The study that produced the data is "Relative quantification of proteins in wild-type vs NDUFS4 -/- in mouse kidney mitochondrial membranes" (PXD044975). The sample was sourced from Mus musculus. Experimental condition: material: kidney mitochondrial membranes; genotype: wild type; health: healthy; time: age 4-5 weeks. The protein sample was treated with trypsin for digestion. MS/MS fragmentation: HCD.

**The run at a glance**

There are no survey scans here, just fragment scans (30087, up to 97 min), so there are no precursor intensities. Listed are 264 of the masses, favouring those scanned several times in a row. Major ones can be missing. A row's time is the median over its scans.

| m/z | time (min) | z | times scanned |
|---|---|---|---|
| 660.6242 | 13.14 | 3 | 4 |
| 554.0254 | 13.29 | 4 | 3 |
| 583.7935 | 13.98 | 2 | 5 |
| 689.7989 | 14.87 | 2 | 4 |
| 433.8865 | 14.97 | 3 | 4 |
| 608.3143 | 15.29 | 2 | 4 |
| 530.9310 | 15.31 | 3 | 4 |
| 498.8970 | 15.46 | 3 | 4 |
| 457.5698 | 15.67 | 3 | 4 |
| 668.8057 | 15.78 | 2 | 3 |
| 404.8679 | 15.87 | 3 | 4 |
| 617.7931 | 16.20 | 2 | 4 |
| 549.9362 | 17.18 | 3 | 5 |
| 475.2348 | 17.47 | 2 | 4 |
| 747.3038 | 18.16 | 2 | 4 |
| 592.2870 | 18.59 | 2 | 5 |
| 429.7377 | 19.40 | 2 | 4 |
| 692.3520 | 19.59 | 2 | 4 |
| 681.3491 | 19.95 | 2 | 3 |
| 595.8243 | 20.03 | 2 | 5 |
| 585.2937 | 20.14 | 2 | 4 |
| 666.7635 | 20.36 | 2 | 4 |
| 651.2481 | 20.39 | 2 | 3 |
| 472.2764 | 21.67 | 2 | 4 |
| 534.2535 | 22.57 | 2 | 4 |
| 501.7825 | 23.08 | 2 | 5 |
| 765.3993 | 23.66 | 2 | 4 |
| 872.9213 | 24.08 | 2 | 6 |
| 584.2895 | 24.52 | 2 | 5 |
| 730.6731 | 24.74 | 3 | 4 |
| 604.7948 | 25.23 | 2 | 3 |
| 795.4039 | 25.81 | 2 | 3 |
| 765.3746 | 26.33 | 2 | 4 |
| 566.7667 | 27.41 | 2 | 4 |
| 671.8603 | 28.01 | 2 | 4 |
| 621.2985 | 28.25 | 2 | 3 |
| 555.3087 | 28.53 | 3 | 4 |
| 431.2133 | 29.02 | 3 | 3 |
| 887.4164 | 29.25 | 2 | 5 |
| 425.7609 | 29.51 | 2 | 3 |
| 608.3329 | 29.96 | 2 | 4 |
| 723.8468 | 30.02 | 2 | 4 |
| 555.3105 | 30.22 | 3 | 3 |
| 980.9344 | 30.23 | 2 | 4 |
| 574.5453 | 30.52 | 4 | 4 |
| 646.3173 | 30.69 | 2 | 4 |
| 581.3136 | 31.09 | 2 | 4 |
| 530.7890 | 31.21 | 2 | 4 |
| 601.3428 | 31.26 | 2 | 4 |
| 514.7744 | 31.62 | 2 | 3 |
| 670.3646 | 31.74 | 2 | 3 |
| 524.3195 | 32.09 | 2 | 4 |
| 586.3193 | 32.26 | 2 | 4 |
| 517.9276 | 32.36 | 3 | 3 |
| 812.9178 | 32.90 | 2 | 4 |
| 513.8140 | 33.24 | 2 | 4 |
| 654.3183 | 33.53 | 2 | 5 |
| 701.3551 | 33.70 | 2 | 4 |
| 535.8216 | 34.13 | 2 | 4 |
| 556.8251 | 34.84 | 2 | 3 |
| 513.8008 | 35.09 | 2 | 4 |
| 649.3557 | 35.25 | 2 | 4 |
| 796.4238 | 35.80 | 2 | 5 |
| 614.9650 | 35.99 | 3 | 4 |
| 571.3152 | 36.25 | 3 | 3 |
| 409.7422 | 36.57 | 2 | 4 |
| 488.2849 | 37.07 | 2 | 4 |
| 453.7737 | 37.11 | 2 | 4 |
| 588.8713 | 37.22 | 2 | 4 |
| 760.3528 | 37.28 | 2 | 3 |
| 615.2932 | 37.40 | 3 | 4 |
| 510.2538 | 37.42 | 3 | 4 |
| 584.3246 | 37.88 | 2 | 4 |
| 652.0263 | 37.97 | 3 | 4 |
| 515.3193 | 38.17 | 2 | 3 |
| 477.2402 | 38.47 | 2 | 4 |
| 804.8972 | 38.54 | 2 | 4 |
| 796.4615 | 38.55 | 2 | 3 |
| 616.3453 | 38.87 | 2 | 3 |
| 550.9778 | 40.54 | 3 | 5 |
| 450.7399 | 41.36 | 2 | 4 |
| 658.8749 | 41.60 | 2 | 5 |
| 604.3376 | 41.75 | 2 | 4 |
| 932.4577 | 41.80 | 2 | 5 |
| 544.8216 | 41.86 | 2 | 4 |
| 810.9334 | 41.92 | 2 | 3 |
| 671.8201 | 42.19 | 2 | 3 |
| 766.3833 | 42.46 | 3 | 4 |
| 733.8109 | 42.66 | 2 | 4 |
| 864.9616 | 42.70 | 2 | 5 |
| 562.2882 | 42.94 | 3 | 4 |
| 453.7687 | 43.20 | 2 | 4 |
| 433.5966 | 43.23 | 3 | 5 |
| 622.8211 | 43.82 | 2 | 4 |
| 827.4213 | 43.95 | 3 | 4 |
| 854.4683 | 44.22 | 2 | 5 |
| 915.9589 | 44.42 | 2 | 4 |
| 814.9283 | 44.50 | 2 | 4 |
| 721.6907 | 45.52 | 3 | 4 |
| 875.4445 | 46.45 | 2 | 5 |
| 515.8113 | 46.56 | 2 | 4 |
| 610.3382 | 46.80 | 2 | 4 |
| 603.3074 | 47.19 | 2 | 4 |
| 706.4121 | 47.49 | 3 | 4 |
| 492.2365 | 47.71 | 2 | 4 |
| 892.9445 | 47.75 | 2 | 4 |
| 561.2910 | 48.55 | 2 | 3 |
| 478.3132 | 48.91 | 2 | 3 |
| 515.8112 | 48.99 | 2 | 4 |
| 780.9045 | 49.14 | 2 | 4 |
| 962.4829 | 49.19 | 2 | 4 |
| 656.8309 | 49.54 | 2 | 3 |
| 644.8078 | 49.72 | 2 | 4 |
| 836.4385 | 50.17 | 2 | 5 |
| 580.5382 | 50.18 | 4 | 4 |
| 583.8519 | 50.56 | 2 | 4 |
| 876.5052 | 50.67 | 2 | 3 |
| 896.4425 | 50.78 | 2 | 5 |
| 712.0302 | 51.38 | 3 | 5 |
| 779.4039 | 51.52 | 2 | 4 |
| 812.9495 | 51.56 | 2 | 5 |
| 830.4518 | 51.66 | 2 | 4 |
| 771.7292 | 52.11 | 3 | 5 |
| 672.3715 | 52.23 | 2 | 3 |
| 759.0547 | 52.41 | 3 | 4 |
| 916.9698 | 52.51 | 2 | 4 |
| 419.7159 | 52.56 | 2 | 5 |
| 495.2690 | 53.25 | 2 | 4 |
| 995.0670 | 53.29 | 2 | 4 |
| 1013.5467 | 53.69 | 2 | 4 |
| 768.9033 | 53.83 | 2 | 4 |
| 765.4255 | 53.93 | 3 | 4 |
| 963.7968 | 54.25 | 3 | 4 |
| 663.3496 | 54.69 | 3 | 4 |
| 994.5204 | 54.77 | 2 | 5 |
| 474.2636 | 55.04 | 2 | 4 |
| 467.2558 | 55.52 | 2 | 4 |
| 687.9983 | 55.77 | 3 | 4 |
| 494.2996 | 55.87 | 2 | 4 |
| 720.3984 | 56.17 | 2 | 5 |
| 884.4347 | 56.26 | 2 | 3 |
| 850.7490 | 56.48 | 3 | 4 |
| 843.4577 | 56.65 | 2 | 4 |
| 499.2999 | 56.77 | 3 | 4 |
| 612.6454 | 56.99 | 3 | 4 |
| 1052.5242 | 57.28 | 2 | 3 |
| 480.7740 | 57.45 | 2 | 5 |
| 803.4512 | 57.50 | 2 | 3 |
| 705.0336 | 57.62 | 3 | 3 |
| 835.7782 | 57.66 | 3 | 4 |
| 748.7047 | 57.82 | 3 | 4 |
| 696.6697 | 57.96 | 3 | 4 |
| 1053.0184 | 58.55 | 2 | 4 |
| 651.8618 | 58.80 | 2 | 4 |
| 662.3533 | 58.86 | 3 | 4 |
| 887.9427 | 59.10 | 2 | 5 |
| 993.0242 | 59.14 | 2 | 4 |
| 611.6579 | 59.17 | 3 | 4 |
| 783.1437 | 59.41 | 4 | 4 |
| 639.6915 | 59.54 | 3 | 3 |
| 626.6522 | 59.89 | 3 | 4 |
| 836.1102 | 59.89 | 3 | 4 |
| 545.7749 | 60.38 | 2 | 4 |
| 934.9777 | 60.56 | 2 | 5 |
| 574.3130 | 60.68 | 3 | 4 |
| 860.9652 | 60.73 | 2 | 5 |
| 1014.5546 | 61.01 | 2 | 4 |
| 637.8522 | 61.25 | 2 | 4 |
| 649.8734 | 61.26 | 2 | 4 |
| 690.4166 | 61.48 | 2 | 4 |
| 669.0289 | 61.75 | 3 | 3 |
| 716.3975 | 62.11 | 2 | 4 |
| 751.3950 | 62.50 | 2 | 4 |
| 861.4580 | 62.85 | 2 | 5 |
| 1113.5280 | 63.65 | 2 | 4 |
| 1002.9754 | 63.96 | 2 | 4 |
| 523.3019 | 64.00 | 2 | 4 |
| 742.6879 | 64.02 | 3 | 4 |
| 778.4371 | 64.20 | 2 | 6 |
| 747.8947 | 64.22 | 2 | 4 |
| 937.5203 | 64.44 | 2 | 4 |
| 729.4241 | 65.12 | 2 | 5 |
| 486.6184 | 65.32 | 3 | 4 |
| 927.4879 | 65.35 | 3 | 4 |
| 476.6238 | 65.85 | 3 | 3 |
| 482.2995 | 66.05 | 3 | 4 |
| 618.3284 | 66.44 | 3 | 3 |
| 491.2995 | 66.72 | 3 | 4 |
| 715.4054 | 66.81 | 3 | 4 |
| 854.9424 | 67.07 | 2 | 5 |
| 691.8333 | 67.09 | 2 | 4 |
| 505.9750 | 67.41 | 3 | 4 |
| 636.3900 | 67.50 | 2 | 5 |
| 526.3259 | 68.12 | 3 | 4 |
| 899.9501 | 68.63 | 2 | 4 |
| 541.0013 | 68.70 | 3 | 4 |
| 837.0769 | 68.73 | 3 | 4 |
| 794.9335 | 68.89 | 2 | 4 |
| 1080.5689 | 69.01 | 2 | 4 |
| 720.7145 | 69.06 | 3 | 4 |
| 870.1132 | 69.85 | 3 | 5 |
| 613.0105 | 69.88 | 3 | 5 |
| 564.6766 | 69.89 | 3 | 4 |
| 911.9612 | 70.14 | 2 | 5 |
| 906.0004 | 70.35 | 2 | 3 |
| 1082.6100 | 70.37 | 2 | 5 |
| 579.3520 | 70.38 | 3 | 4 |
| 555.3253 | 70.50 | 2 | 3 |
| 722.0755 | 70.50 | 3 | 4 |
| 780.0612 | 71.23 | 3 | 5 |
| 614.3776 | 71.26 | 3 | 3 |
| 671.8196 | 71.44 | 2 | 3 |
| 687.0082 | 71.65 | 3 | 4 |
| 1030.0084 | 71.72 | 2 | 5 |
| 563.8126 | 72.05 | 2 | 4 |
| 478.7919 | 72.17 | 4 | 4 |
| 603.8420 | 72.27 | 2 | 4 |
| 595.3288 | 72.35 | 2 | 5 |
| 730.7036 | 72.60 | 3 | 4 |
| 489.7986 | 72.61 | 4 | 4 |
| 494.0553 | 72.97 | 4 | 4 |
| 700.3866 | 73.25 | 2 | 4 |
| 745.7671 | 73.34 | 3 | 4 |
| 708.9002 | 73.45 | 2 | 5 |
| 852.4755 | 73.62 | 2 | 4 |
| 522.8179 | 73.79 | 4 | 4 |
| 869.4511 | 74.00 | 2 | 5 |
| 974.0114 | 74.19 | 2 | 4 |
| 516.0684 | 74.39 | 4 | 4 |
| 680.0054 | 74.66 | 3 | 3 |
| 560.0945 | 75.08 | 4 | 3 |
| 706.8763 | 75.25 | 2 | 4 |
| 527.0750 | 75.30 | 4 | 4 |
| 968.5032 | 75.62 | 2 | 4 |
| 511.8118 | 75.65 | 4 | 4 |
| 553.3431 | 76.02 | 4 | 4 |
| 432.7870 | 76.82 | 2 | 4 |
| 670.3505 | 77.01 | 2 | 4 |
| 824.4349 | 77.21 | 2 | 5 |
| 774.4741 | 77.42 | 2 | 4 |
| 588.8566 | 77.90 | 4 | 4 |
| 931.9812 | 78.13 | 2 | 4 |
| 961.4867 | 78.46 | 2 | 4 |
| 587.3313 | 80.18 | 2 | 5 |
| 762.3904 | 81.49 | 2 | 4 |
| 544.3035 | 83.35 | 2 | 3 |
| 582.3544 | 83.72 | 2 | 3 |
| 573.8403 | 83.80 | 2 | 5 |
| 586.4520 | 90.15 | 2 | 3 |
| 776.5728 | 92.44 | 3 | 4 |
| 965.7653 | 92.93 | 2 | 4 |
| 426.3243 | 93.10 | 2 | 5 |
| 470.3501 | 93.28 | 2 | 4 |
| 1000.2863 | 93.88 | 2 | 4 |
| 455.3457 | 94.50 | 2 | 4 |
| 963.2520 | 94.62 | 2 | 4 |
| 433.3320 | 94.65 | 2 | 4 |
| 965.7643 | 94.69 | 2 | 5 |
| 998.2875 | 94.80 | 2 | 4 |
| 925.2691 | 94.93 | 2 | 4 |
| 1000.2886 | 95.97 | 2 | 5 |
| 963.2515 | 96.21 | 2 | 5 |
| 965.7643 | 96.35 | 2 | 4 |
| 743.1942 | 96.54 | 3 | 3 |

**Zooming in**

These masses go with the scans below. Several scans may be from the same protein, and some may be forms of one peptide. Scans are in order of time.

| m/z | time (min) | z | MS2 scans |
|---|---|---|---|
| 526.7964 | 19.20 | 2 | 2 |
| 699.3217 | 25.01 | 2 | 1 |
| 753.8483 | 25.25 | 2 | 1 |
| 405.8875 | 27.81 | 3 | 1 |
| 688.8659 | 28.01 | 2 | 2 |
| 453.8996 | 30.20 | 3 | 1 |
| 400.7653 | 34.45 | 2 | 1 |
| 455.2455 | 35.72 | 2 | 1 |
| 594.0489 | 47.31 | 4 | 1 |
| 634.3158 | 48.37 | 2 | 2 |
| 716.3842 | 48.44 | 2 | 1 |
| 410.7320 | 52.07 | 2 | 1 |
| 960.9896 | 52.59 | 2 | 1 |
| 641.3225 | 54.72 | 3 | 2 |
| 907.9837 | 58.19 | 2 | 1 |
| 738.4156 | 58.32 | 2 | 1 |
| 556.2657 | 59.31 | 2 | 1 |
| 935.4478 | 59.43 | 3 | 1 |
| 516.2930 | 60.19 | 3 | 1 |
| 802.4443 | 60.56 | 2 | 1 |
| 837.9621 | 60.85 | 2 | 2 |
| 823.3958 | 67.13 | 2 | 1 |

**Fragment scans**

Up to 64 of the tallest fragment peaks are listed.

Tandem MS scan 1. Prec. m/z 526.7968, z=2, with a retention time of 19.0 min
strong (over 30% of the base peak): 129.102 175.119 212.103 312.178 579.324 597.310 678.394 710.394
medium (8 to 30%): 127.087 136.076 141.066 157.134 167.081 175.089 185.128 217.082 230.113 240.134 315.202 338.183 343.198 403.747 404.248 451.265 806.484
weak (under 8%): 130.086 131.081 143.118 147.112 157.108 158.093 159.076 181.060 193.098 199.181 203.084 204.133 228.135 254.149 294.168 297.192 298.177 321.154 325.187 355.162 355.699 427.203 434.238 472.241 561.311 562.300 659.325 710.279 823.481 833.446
Ions assigned:
ion	m/z
a(2)	131.081
b(2)-H2O	141.066
y(1)-H2O	157.108
int(AI-CO)	157.134
y(1)-NH3	158.093
b(2)	159.076
y(1)	175.119
int(AI)	185.128
b(3)-H2O	212.103
b(3)	230.113
y(2)-H2O	294.168
y(2)	312.178
a(4)	315.202
b(4)-H2O	325.187
b(4)	343.198
y(6) 2+	355.699
y(3)	427.203
y(5)	597.310
y(6)	710.394
y(7)	823.481
Match: GTAILAVDHR
ID confidence: confident
From: Quinone oxidoreductase-like protein 2 (Cryzl2, Q3UNZ8)

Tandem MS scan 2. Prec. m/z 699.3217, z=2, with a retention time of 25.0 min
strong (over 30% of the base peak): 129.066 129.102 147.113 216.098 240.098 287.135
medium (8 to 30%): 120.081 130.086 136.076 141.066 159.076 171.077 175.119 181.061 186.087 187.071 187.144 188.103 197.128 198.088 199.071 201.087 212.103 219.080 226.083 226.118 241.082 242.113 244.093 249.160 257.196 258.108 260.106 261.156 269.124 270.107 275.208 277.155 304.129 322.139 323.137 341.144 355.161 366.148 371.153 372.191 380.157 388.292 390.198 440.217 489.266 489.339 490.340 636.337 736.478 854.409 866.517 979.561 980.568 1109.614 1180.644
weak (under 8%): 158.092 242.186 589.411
Ions assigned:
ion	m/z
Imm-F	120.081
y(1)-H2O	129.102
y(1)-NH3	130.086
y(1)	147.113
b(2)-H2O	240.098
b(2)-NH3	241.082
b(2)	258.108
y(2)	261.156
int(QTG-H2O)	269.124
int(QTG)	287.135
b(3)-H2O	341.144
int(SMF)	366.148
y(3)-H2O	372.191
y(3)	390.198
y(4)	489.266
y(5)	636.337
y(7)	854.409
Match: EQTGQSMFVENK
ID confidence: confident
From: G-protein coupled receptor family C group 5 member C (Gprc5c, Q8K3J9)

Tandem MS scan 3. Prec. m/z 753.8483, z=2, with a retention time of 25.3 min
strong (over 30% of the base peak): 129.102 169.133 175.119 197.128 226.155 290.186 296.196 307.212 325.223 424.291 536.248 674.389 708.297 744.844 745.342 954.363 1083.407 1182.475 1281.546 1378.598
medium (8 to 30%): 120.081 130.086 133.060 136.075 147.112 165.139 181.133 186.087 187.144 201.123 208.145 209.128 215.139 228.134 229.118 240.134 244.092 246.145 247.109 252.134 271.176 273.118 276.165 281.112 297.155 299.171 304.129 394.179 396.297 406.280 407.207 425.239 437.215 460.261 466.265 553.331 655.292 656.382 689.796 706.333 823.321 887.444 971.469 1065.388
Ions assigned:
ion	m/z
int(PV-CO)	169.133
y(1)	175.119
int(PV)	197.128
int(VE-CO)	201.123
b(2)-H2O	208.145
b(2)-NH3	209.128
b(2)	226.155
int(VE)	229.118
y(2)	276.165
int(PVV)	296.196
b(3)-H2O	307.212
b(3)	325.223
a(4)	396.297
b(4)-H2O	406.280
y(3)	407.207
b(4)	424.291
int(PVVE)	425.239
y(4)	536.248
b(5)	553.331
y(12) 2+	689.796
y(6)	708.297
parent-H2O 2+	744.844
parent-NH3 2+	745.342
y(7)	823.321
y(8)	954.363
y(9)-H2O	1065.388
y(9)	1083.407
y(10)	1182.475
y(11)	1281.546
y(12)	1378.598
Match: KPVVEMDGDEMTR
ID confidence: confident
From: Isocitrate dehydrogenase [NADP], mitochondrial (Idh2, P54071)

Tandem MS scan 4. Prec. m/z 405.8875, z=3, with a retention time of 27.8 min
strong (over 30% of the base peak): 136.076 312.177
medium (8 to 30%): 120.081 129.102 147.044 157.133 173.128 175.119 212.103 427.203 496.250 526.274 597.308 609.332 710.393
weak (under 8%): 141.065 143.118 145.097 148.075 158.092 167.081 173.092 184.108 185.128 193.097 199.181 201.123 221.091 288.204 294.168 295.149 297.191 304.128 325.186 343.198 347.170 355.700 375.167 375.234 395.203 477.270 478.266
Compared with scan 1, this peptide measures about 163.06 Da heavier. Shared peaks include scan 1's y(1), y(2), y(3), y(5), y(6) and y(6) 2+.
Ions assigned:
ion	m/z
Imm-Y	136.076
int(TA-CO)	145.097
int(AI-CO)	157.133
y(1)-NH3	158.092
int(TA)	173.092
y(1)	175.119
int(AI)	185.128
a(2)	193.097
b(2)	221.091
y(2)-H2O	294.168
y(2)-NH3	295.149
b(3)-H2O	304.128
y(2)	312.177
int(GTAI)	343.198
y(6) 2+	355.700
b(4)-H2O	375.167
y(3)	427.203
y(4)	526.274
y(5)	597.308
y(6)	710.393
Match: YGTAILAVDHR
ID confidence: confident
From: Quinone oxidoreductase-like protein 2 (Cryzl2, Q3UNZ8)

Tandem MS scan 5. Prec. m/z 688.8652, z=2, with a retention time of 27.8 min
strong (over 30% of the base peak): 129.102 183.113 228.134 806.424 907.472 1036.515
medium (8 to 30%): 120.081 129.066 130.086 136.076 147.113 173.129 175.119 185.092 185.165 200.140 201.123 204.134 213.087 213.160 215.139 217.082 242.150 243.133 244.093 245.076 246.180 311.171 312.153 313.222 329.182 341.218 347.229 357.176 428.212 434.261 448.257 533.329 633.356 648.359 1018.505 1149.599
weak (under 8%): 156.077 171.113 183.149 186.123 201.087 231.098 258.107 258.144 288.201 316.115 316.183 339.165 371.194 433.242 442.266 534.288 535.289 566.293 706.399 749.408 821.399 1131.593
Ions assigned:
ion	m/z
b(2)	129.066
y(1)-H2O	129.102
y(1)-NH3	130.086
y(1)	147.113
int(AV)	171.113
int(TV-CO)	173.129
int(TV-H2O)	183.113
int(VL-CO)	185.165
a(3)	200.140
int(TV)	201.123
int(ET-H2O)	213.087
int(VL)	213.160
int(LE-CO)	215.139
int(TD)	217.082
b(3)	228.134
int(ET)	231.098
int(LE)	243.133
y(2)	246.180
a(4)	313.222
b(4)	341.218
y(3)	347.229
y(4)	434.261
y(5)	533.329
y(11)-H2O 2+	566.293
y(6)	648.359
y(7)	749.408
y(8)	806.424
y(9)	907.472
y(10)-H2O	1018.505
y(10)	1036.515
y(11)-H2O	1131.593
y(11)	1149.599
Match: GAVLETGTDVSTVK
ID confidence: confident
From: Quinone oxidoreductase-like protein 2 (Cryzl2, Q3UNZ8)

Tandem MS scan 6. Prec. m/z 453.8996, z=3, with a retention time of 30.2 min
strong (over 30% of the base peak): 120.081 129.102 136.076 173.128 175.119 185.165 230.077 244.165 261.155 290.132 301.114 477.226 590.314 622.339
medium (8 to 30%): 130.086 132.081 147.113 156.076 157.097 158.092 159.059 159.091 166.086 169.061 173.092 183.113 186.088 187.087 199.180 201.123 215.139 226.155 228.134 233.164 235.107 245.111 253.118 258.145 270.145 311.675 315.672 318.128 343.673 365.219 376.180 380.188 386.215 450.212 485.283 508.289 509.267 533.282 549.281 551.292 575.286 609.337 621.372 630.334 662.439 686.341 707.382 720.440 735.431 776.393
Ions assigned:
ion	m/z
Imm-F	120.081
y(1)-NH3	158.092
y(1)	175.119
b(2)	228.134
y(5)-CH4SO 2+	311.675
y(5) 2+	343.673
y(3)-CH4SO	386.215
y(3)	450.212
y(4)-CH4SO	485.283
y(8) 2+	509.267
y(4)	549.281
y(5)-CH4SO	622.339
y(5)	686.341
Match: INDAFLHVM[+15.9949]QR
ID confidence: confident
From: Quinone oxidoreductase-like protein 2 (Cryzl2, Q3UNZ8)

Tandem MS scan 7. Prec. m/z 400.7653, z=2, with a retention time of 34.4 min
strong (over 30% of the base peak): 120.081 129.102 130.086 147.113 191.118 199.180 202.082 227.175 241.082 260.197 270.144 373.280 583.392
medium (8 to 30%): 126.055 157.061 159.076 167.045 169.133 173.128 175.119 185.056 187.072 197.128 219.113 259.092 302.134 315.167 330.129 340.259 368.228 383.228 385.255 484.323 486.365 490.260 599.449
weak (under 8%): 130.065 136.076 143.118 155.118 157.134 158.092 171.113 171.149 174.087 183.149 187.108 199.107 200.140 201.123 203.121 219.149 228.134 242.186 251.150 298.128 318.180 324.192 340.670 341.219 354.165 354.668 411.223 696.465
Ions assigned:
ion	m/z
y(1)-H2O	129.102
y(1)-NH3	130.086
y(1)	147.113
a(2)	174.087
b(2)-NH3	185.056
b(2)	202.082
y(2)-H2O	242.186
y(2)	260.197
b(3)	315.167
int(LLL)	340.259
int(NLL)	341.219
y(3)	373.280
b(4)-NH3	411.223
y(4)	486.365
y(5)	599.449
y(6)-NH3	696.465
Match: SNLLLLK
ID confidence: confident
From: Quinone oxidoreductase-like protein 2 (Cryzl2, Q3UNZ8) (or a close relative)

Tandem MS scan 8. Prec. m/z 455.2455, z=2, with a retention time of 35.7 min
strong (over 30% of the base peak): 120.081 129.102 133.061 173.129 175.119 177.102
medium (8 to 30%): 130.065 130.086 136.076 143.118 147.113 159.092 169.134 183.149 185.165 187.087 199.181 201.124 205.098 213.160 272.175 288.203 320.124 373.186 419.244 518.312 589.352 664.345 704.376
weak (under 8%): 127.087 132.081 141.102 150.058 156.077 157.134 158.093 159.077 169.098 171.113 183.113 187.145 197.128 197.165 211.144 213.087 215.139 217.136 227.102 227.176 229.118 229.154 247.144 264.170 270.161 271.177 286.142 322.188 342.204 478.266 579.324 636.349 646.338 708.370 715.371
Ions assigned:
ion	m/z
y(2)	133.061
Imm-Y	136.076
Imm-W	159.092
a(2)	264.170
b(4)	478.266
a(5)	636.349
b(5)-H2O	646.338
b(5)	664.345
Match: KYSVWIGG
ID confidence: likely
From: Actin, cytoplasmic 2 (Actg1, P63260) (or a close relative), if the peptide is right

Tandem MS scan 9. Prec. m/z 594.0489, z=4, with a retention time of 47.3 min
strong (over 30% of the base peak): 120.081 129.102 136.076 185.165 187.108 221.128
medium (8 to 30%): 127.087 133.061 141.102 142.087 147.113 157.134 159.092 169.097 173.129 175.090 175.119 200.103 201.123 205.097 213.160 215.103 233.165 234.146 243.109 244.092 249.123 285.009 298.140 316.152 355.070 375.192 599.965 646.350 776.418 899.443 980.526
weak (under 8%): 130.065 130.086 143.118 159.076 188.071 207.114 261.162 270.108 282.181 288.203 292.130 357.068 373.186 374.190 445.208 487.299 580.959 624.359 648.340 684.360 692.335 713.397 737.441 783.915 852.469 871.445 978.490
Ions assigned:
ion	m/z
Imm-F	120.081
y(1)-H2O	129.102
y(1)-NH3	130.086
y(1)	147.113
a(2)	187.108
b(2)	215.103
y(2)	234.146
int(GPD)	270.108
b(3)-H2O	298.140
b(3)	316.152
b(4)-H2O	445.208
y(16) 3+	580.959
y(17) 3+	599.965
y(7)	776.418
y(17) 2+	899.443
y(9)	978.490
Match: DVTFIGPDTHAIQAMGDKIESK
ID confidence: probable
From: Propionyl-CoA carboxylase alpha chain, mitochondrial (Pcca, Q91ZA3)

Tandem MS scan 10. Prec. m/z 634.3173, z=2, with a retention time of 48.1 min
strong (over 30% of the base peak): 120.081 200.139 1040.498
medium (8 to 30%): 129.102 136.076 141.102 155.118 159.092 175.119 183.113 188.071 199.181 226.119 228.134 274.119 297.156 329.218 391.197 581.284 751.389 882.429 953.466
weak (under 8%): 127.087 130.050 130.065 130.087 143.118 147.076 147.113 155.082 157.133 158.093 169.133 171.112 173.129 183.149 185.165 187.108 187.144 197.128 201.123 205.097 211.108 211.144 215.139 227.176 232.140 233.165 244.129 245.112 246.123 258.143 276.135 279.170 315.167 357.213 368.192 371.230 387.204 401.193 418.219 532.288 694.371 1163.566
Ions assigned:
ion	m/z
Imm-Y	136.076
int(GL-CO)	143.118
y(1)-NH3	158.093
Imm-W	159.092
int(GL)	171.112
int(IS-CO)	173.129
y(1)	175.119
int(IS-H2O)	183.113
a(2)	200.139
int(IS)	201.123
b(2)-NH3	211.108
b(2)	228.134
y(2)	232.140
b(3)-H2O	297.156
b(3)	315.167
b(4)-H2O	368.192
y(3)-NH3	401.193
y(3)	418.219
y(4)	581.284
y(5)	694.371
y(6)	751.389
y(7)	882.429
y(8)	953.466
y(9)	1040.498
Match: NISAMGLYWGR
ID confidence: confident
From: Quinone oxidoreductase-like protein 2 (Cryzl2, Q3UNZ8)

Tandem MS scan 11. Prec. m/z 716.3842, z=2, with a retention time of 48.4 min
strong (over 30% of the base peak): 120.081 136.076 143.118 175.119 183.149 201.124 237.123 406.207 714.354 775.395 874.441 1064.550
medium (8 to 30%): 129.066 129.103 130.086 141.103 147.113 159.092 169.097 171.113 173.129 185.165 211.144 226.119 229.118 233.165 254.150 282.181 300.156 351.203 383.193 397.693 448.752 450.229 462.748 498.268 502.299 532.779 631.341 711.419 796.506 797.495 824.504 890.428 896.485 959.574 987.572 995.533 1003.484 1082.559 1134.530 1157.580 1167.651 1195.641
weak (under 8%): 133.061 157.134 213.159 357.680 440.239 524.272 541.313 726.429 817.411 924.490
Ions assigned:
ion	m/z
Imm-F	120.081
y(2)	237.123
int(PIA)	282.181
b(7) 2+	357.680
b(8)-NH3 2+	397.693
b(8) 2+	406.207
b(9) 2+	462.748
b(10) 2+	498.268
b(11)-H2O 2+	532.779
b(7)	714.354
b(9)	924.490
b(10)	995.533
b(11)-H2O	1064.550
b(11)	1082.559
a(12)	1167.651
b(12)	1195.641
Match: GRPTSTNPIASIFA
ID confidence: likely
From: Isocitrate dehydrogenase [NADP], mitochondrial (Idh2, P54071), if the peptide is right

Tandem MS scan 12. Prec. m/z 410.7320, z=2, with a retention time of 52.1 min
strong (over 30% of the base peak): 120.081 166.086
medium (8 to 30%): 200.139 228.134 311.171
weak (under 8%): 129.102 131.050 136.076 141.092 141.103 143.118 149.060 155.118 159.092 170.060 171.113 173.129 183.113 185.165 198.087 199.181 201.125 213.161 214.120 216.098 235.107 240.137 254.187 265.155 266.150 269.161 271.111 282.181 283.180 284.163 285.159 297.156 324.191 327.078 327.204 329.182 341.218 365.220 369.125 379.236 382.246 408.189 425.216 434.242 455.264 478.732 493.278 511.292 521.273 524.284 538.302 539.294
Ions assigned:
ion	m/z
Imm-F	120.081
int(LG-CO)	143.118
y(1)	166.086
int(LG)	171.113
int(TV-CO)	173.129
int(TV-H2O)	183.113
int(GGT-H2O)	198.087
a(2)	200.139
int(TV)	201.125
int(GGT)	216.098
b(2)	228.134
y(2)	265.155
b(3)-NH3	324.191
int(LGGT)	329.182
b(3)	341.218
b(5)	455.264
b(6)-H2O	538.302
Match: NILGGTVF
ID confidence: probable
From: Isocitrate dehydrogenase [NADP], mitochondrial (Idh2, P54071) (or a close relative)

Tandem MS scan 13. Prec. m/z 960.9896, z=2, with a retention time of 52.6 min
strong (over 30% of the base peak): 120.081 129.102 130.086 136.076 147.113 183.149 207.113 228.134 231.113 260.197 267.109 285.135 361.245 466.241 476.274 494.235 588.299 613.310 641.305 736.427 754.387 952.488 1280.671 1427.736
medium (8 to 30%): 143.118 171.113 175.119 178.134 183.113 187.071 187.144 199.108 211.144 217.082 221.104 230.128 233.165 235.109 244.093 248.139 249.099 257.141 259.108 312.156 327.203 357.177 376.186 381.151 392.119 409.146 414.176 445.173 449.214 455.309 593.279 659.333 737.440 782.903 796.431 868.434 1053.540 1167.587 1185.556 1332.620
Ions assigned:
ion	m/z
Imm-F	120.081
y(1)-H2O	129.102
y(1)-NH3	130.086
y(1)	147.113
int(TD)	217.082
b(2)	228.134
int(NE)	244.093
int(EH-H2O)	249.099
int(HF-CO)	257.141
y(2)	260.197
int(EH)	267.109
int(HF)	285.135
b(3)	357.177
y(3)	361.245
int(DFL)	376.186
int(NEH)	381.151
int(EHF)	414.176
a(4)	466.241
y(4)	476.274
b(4)	494.235
b(10) 2+	593.279
a(5)	613.310
b(5)	641.305
y(6)	736.427
b(6)	754.387
y(13) 2+	782.903
b(7)	868.434
y(9)	1053.540
y(10)	1167.587
b(10)	1185.556
y(11)	1280.671
b(11)	1332.620
y(12)	1427.736
Match: LNEHFLNTTDFLDTIK
ID confidence: confident
From: Isocitrate dehydrogenase [NADP], mitochondrial (Idh2, P54071)

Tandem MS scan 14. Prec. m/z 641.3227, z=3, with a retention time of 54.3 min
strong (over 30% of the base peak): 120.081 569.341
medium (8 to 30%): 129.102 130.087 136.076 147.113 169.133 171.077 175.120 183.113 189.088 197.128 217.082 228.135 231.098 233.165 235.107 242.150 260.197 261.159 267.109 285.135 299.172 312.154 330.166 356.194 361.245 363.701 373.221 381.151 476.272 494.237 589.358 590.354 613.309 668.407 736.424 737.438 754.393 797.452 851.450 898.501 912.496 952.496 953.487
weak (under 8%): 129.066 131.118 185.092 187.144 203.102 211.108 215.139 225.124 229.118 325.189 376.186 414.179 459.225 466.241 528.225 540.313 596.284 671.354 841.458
Compared with scan 13, this peptide measures about 0.98 Da heavier. Shared peaks include scan 13's b(2), b(4), b(6), y(1), y(2), y(3), y(4) and y(6).
Ions assigned:
ion	m/z
Imm-F	120.081
y(1)-H2O	129.102
y(1)-NH3	130.087
y(1)	147.113
b(2)-NH3	211.108
b(2)	228.135
y(2)	260.197
b(5)-H2O 2+	312.154
int(LN[+0.9840]T)	330.166
y(3)	361.245
int(FLN[+0.9840])	376.186
int(NEH)	381.151
int(EHF)	414.179
a(4)	466.241
y(4)	476.272
b(4)	494.237
int(NEHF)	528.225
y(5)	589.358
y(6)	736.424
b(6)	754.393
y(7)	851.450
y(8)	952.496
Match: LNEHFLN[+0.9840]TTDFLDTIK
ID confidence: probable
From: Isocitrate dehydrogenase [NADP], mitochondrial (Idh2, P54071)

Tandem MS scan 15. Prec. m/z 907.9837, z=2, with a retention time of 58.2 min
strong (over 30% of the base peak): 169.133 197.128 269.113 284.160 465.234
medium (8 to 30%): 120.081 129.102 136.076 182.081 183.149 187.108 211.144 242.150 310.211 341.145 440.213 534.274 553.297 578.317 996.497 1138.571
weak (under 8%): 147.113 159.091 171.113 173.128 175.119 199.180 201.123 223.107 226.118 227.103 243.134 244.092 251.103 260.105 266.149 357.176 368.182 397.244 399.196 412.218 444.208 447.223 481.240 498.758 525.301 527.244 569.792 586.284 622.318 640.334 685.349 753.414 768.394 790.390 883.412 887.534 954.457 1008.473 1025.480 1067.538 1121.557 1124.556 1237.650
Ions assigned:
ion	m/z
Imm-Y	136.076
y(1)	182.081
a(2)	183.149
b(2)	211.144
int(AAV)	242.150
y(2)-H2O	251.103
int(PVS-H2O)	266.149
y(2)	269.113
int(PVS)	284.160
int(VLP)	310.211
int(PEN)	341.145
int(LQD)	357.176
y(3)	368.182
int(LPVS)	397.244
int(PENV)	440.213
int(SLQD)	444.208
y(4)-H2O	447.223
y(4)	465.234
a(5)	525.301
int(PENVS)	527.244
b(5)	553.297
y(5)	578.317
b(6)-H2O	622.318
b(6)	640.334
b(7)	753.414
b(9)	996.497
b(10)	1067.538
b(11)-NH3	1121.557
b(11)	1138.571
b(12)	1237.650
Match: IPENVSLQDAAVLPVSY
ID confidence: confident
From: Quinone oxidoreductase-like protein 2 (Cryzl2, Q3UNZ8)

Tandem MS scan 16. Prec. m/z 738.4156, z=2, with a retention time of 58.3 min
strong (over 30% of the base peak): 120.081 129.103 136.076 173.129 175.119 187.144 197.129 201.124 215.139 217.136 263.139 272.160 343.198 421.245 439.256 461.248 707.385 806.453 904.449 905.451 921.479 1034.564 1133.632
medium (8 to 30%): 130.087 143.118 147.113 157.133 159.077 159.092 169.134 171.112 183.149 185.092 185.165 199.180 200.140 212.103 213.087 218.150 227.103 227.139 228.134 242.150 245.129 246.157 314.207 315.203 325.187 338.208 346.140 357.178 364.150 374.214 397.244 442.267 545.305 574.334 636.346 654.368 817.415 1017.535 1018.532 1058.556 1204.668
Ions assigned:
ion	m/z
Imm-F	120.081
b(2)	159.077
y(1)	175.119
int(GLA)	242.150
b(3)	272.160
a(4)	315.203
b(4)-H2O	325.187
b(4)	343.198
b(5)	442.267
y(8) 2+	461.248
y(5)	636.346
y(6)	707.385
y(7)	806.453
y(8)-NH3	904.449
y(8)	921.479
y(9)-NH3	1017.535
y(9)	1034.564
y(10)	1133.632
y(11)	1204.668
Match: TGLAVIDVATNVFR
ID confidence: confident
From: Quinone oxidoreductase-like protein 2 (Cryzl2, Q3UNZ8)

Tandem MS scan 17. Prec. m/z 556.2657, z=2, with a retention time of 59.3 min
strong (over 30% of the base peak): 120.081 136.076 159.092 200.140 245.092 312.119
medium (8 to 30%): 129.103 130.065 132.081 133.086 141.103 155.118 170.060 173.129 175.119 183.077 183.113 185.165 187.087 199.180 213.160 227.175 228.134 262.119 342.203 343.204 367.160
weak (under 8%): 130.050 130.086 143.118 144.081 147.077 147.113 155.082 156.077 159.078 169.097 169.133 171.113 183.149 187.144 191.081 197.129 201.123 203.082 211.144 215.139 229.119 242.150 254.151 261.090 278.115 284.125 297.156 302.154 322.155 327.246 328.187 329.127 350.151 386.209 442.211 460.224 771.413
Ions assigned:
ion	m/z
Imm-Y	136.076
Imm-W	159.092
a(2)	200.140
b(2)	228.134
y(2)	262.119
b(3)-H2O	297.156
int(MGL)	302.154
b(4)	386.209
Match: NISAMGLYWG
ID confidence: possible
From: Quinone oxidoreductase-like protein 2 (Cryzl2, Q3UNZ8), if the peptide is right

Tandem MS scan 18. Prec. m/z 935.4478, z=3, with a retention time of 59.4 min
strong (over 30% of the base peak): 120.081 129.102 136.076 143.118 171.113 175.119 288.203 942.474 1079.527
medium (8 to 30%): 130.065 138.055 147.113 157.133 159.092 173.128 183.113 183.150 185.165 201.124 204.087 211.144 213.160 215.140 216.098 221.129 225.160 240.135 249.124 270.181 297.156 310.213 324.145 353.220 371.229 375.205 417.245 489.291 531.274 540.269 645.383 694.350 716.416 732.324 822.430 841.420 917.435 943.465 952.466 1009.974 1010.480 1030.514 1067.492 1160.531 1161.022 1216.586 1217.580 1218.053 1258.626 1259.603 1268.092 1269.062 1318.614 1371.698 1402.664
Ions assigned:
ion	m/z
Imm-F	120.081
Imm-Y	136.076
a(2)	143.118
Imm-W	159.092
b(2)	171.113
int(VT-CO)	173.128
y(1)	175.119
int(VT-H2O)	183.113
int(IV-CO)	185.165
int(VT)	201.124
int(IV)	213.160
int(TN)	216.098
int(TF-CO)	221.129
int(TF)	249.124
b(3)	270.181
y(2)	288.203
int(WH)	324.145
b(4)-H2O	353.220
b(4)	371.229
y(3)	417.245
y(8) 2+	540.269
y(5)	694.350
y(12) 2+	822.430
y(6)	841.420
y(7)	942.474
y(14)-H2O 2+	943.465
y(14) 2+	952.466
y(15) 2+	1009.974
y(15) 2+ M+1	1010.480
y(16) 2+	1067.492
y(8)	1079.527
y(17) 2+	1160.531
y(9)	1216.586
y(9) M+1	1217.580
b(12)	1402.664
Match: GIVTNWDDMEKIWHHTFYNELR
ID confidence: confident
From: Actin, cytoplasmic 2 (Actg1, P63260) (or a close relative)

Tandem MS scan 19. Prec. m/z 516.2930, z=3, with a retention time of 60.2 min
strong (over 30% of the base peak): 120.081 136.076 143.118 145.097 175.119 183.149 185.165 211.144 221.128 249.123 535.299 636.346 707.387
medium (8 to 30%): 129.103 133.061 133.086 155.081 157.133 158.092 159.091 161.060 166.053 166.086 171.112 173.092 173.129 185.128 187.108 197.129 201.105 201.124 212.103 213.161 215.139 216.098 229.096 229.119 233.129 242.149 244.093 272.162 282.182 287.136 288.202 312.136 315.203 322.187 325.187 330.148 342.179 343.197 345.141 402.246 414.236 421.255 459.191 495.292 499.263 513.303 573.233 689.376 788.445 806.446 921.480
Against scan 16, the neutral mass is about 71.04 Da heavier. Recurring here: that scan's y(1), y(5), y(6), y(7) and y(8). Shifted by that mass: that scan's b(3) to 343.197 (b(4) here), b(4) to 414.236 (b(5) here), b(5) to 513.303 (b(6) here).
Ions assigned:
ion	m/z
Imm-F	120.081
a(2)	145.097
b(2)-H2O	155.081
y(1)-NH3	158.092
b(2)	173.092
y(1)	175.119
b(3)-H2O	212.103
int(GLA)	242.149
int(TGL)	272.162
int(ATN)	287.136
a(4)	315.203
y(2)	322.187
b(4)-H2O	325.187
b(4)	343.197
b(5)	414.236
y(3)	421.255
b(6)-H2O	495.292
b(6)	513.303
y(4)	535.299
y(5)	636.346
y(6)-H2O	689.376
y(6)	707.387
y(7)-H2O	788.445
y(7)	806.446
y(8)	921.480
Match: ATGLAVIDVATNVFR
ID confidence: confident
From: Quinone oxidoreductase-like protein 2 (Cryzl2, Q3UNZ8)

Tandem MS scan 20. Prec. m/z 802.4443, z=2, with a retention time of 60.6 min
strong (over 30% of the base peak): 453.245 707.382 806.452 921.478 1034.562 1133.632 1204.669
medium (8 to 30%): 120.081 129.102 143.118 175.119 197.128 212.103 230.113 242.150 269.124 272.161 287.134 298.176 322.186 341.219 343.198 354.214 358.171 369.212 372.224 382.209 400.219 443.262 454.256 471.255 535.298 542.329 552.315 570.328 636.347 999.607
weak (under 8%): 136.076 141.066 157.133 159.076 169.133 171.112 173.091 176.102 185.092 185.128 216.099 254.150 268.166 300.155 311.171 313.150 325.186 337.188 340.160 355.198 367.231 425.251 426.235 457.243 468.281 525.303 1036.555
Against scan 19, this peptide measures about 57.02 Da heavier. Shared peaks include scan 19's y(1), y(2), y(4), y(5), y(6), y(7) and y(8). Shifted by that mass: scan 19's b(2) to 230.113 (b(3) here), b(4) to 400.219 (b(5) here), b(5) to 471.255 (b(6) here), b(6) to 570.328 (b(7) here).
Ions assigned:
ion	m/z
Imm-F	120.081
int(TG-H2O)	141.066
int(GL-CO)	143.118
int(LA-CO)	157.133
int(TG)	159.076
int(GL)	171.112
int(AT)	173.091
y(1)	175.119
int(LA)	185.128
b(3)-H2O	212.103
int(TN)	216.099
b(3)	230.113
int(GLA)	242.150
int(TGL-H2O)	254.150
b(4)-H2O	269.124
int(TGL)	272.161
b(4)	287.134
y(2)	322.186
int(GLAV)	341.219
int(ATGL)	343.198
a(5)	372.224
b(5)-H2O	382.209
b(5)	400.219
a(6)	443.262
b(6)-H2O	453.245
b(6)	471.255
y(4)	535.298
a(7)	542.329
b(7)-H2O	552.315
b(7)	570.328
y(5)	636.347
y(6)	707.382
y(7)	806.452
y(8)	921.478
y(9)	1034.562
y(10)	1133.632
y(11)	1204.669
Match: GATGLAVIDVATNVFR
ID confidence: confident
From: Quinone oxidoreductase-like protein 2 (Cryzl2, Q3UNZ8)

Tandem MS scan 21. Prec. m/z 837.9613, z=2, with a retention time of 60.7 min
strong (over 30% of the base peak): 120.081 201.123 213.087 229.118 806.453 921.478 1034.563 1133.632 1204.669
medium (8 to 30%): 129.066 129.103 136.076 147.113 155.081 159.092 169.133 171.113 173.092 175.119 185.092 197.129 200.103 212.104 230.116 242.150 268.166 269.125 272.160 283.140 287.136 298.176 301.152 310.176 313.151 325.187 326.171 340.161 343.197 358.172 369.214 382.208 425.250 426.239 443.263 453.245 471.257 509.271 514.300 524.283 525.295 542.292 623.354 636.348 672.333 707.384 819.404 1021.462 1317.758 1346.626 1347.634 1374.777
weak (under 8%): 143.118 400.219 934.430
Relative to scan 20, this peptide measures about 71.03 Da heavier. The peaks in common include that scan's y(1), y(5), y(6), y(7), y(8), y(9), y(10) and y(11). Shifted by that mass: that scan's b(3) to 301.152 (b(4) here), b(4) to 358.172 (b(5) here), b(5) to 471.257 (b(6) here), b(6) to 542.292 (b(7) here).
Ions assigned:
ion	m/z
Imm-F	120.081
b(2)	129.066
int(GL-CO)	143.118
int(AT-H2O)	155.081
int(GL)	171.113
int(AT)	173.092
y(1)	175.119
b(3)	200.103
int(ID-CO)	201.123
int(ID)	229.118
int(GLA)	242.150
int(ATN-H2O)	269.125
int(TGL)	272.160
b(4)-H2O	283.140
int(ATN)	287.136
b(4)	301.152
b(5)-H2O	340.161
int(ATGL)	343.197
b(5)	358.172
a(6)	443.263
b(6)-H2O	453.245
b(6)	471.257
y(9)-NH3 2+	509.271
a(7)	514.300
b(7)-H2O	524.283
b(7)	542.292
b(8)-H2O	623.354
y(5)	636.348
y(6)	707.384
y(7)	806.453
y(8)	921.478
y(9)	1034.563
y(10)	1133.632
y(11)	1204.669
y(12)	1317.758
y(13)	1374.777
Match: AGATGLAVIDVATNVFR
ID confidence: confident
From: Quinone oxidoreductase-like protein 2 (Cryzl2, Q3UNZ8)

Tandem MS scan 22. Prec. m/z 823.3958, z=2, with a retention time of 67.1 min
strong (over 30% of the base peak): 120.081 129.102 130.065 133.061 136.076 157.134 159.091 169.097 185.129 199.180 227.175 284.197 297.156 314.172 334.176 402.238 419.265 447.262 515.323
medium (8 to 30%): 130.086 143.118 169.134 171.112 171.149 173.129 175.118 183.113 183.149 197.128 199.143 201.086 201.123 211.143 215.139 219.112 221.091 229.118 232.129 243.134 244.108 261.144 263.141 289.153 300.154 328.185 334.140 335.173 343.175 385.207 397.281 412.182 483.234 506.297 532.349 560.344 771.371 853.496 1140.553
Ions assigned:
ion	m/z
Imm-F	120.081
y(1)	133.061
a(2)	157.134
Imm-W	159.091
b(2)	185.129
y(2)	232.129
y(3)	289.153
int(PAQ)	297.156
b(3)	314.172
int(AFD)	334.140
int(WGV)	343.175
b(4)	385.207
int(DPAQ)	412.182
int(PAQW)	483.234
y(7)	771.371
Match: ALEAFDLDPAQWGVN
ID confidence: confident
From: Serine hydroxymethyltransferase, mitochondrial (Shmt2, Q9CZN7)

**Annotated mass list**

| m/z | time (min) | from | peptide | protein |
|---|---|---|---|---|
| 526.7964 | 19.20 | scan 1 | GTAILAVDHR | Cryzl2 |
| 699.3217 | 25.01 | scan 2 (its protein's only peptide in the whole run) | EQTGQSMFVENK | Gprc5c (rests on one peptide) |
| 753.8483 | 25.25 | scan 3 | KPVVEMDGDEMTR | Idh2 |
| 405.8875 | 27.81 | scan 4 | YGTAILAVDHR | Cryzl2 |
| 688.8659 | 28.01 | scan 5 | GAVLETGTDVSTVK | Cryzl2 |
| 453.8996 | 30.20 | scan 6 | INDAFLHVM[+15.9949]QR | Cryzl2 |
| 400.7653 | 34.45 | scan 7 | SNLLLLK | Cryzl2 (or a close relative) |
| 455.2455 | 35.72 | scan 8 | KYSVWIGG (uncertain) | Actg1 (or a close relative), if the peptide is right |
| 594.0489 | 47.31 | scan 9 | DVTFIGPDTHAIQAMGDKIESK | Pcca |
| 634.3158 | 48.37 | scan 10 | NISAMGLYWGR | Cryzl2 |
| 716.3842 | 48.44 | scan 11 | GRPTSTNPIASIFA (uncertain) | Idh2, if the peptide is right |
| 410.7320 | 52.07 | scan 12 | NILGGTVF | Idh2 (or a close relative) |
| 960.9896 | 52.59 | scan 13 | LNEHFLNTTDFLDTIK | Idh2 |
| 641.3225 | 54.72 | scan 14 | LNEHFLN[+0.9840]TTDFLDTIK | Idh2 |
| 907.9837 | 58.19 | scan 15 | IPENVSLQDAAVLPVSY | Cryzl2 |
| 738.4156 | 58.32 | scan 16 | TGLAVIDVATNVFR | Cryzl2 |
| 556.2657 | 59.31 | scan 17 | NISAMGLYWG (only a guess) | Cryzl2, if the peptide is right |
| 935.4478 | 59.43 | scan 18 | GIVTNWDDMEKIWHHTFYNELR | Actg1 (or a close relative) |
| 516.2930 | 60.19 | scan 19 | ATGLAVIDVATNVFR | Cryzl2 |
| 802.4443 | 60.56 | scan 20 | GATGLAVIDVATNVFR | Cryzl2 |
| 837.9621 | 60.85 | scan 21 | AGATGLAVIDVATNVFR | Cryzl2 |
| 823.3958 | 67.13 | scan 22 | ALEAFDLDPAQWGVN | Shmt2 |

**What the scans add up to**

- Scans 1, 4, 5, 6, 7, 10, 15, 16, 19, 20 and 21: 11 peptides of Quinone oxidoreductase-like protein 2 (Cryzl2, Q3UNZ8). These scans cover residues 91-104, 132-158, 173-189, 274-291 and 329-339 of its 350 residues. 1 of the peptides could also come from a close relative. Scan 17 may belong here too.
- Scans 3, 12, 13 and 14: 3 peptides of Isocitrate dehydrogenase [NADP], mitochondrial (Idh2, P54071). These scans cover residues 48-60, 141-148 and 427-442 of its 452 residues. 1 of the peptides could also come from a close relative. Scan 11 may belong here too.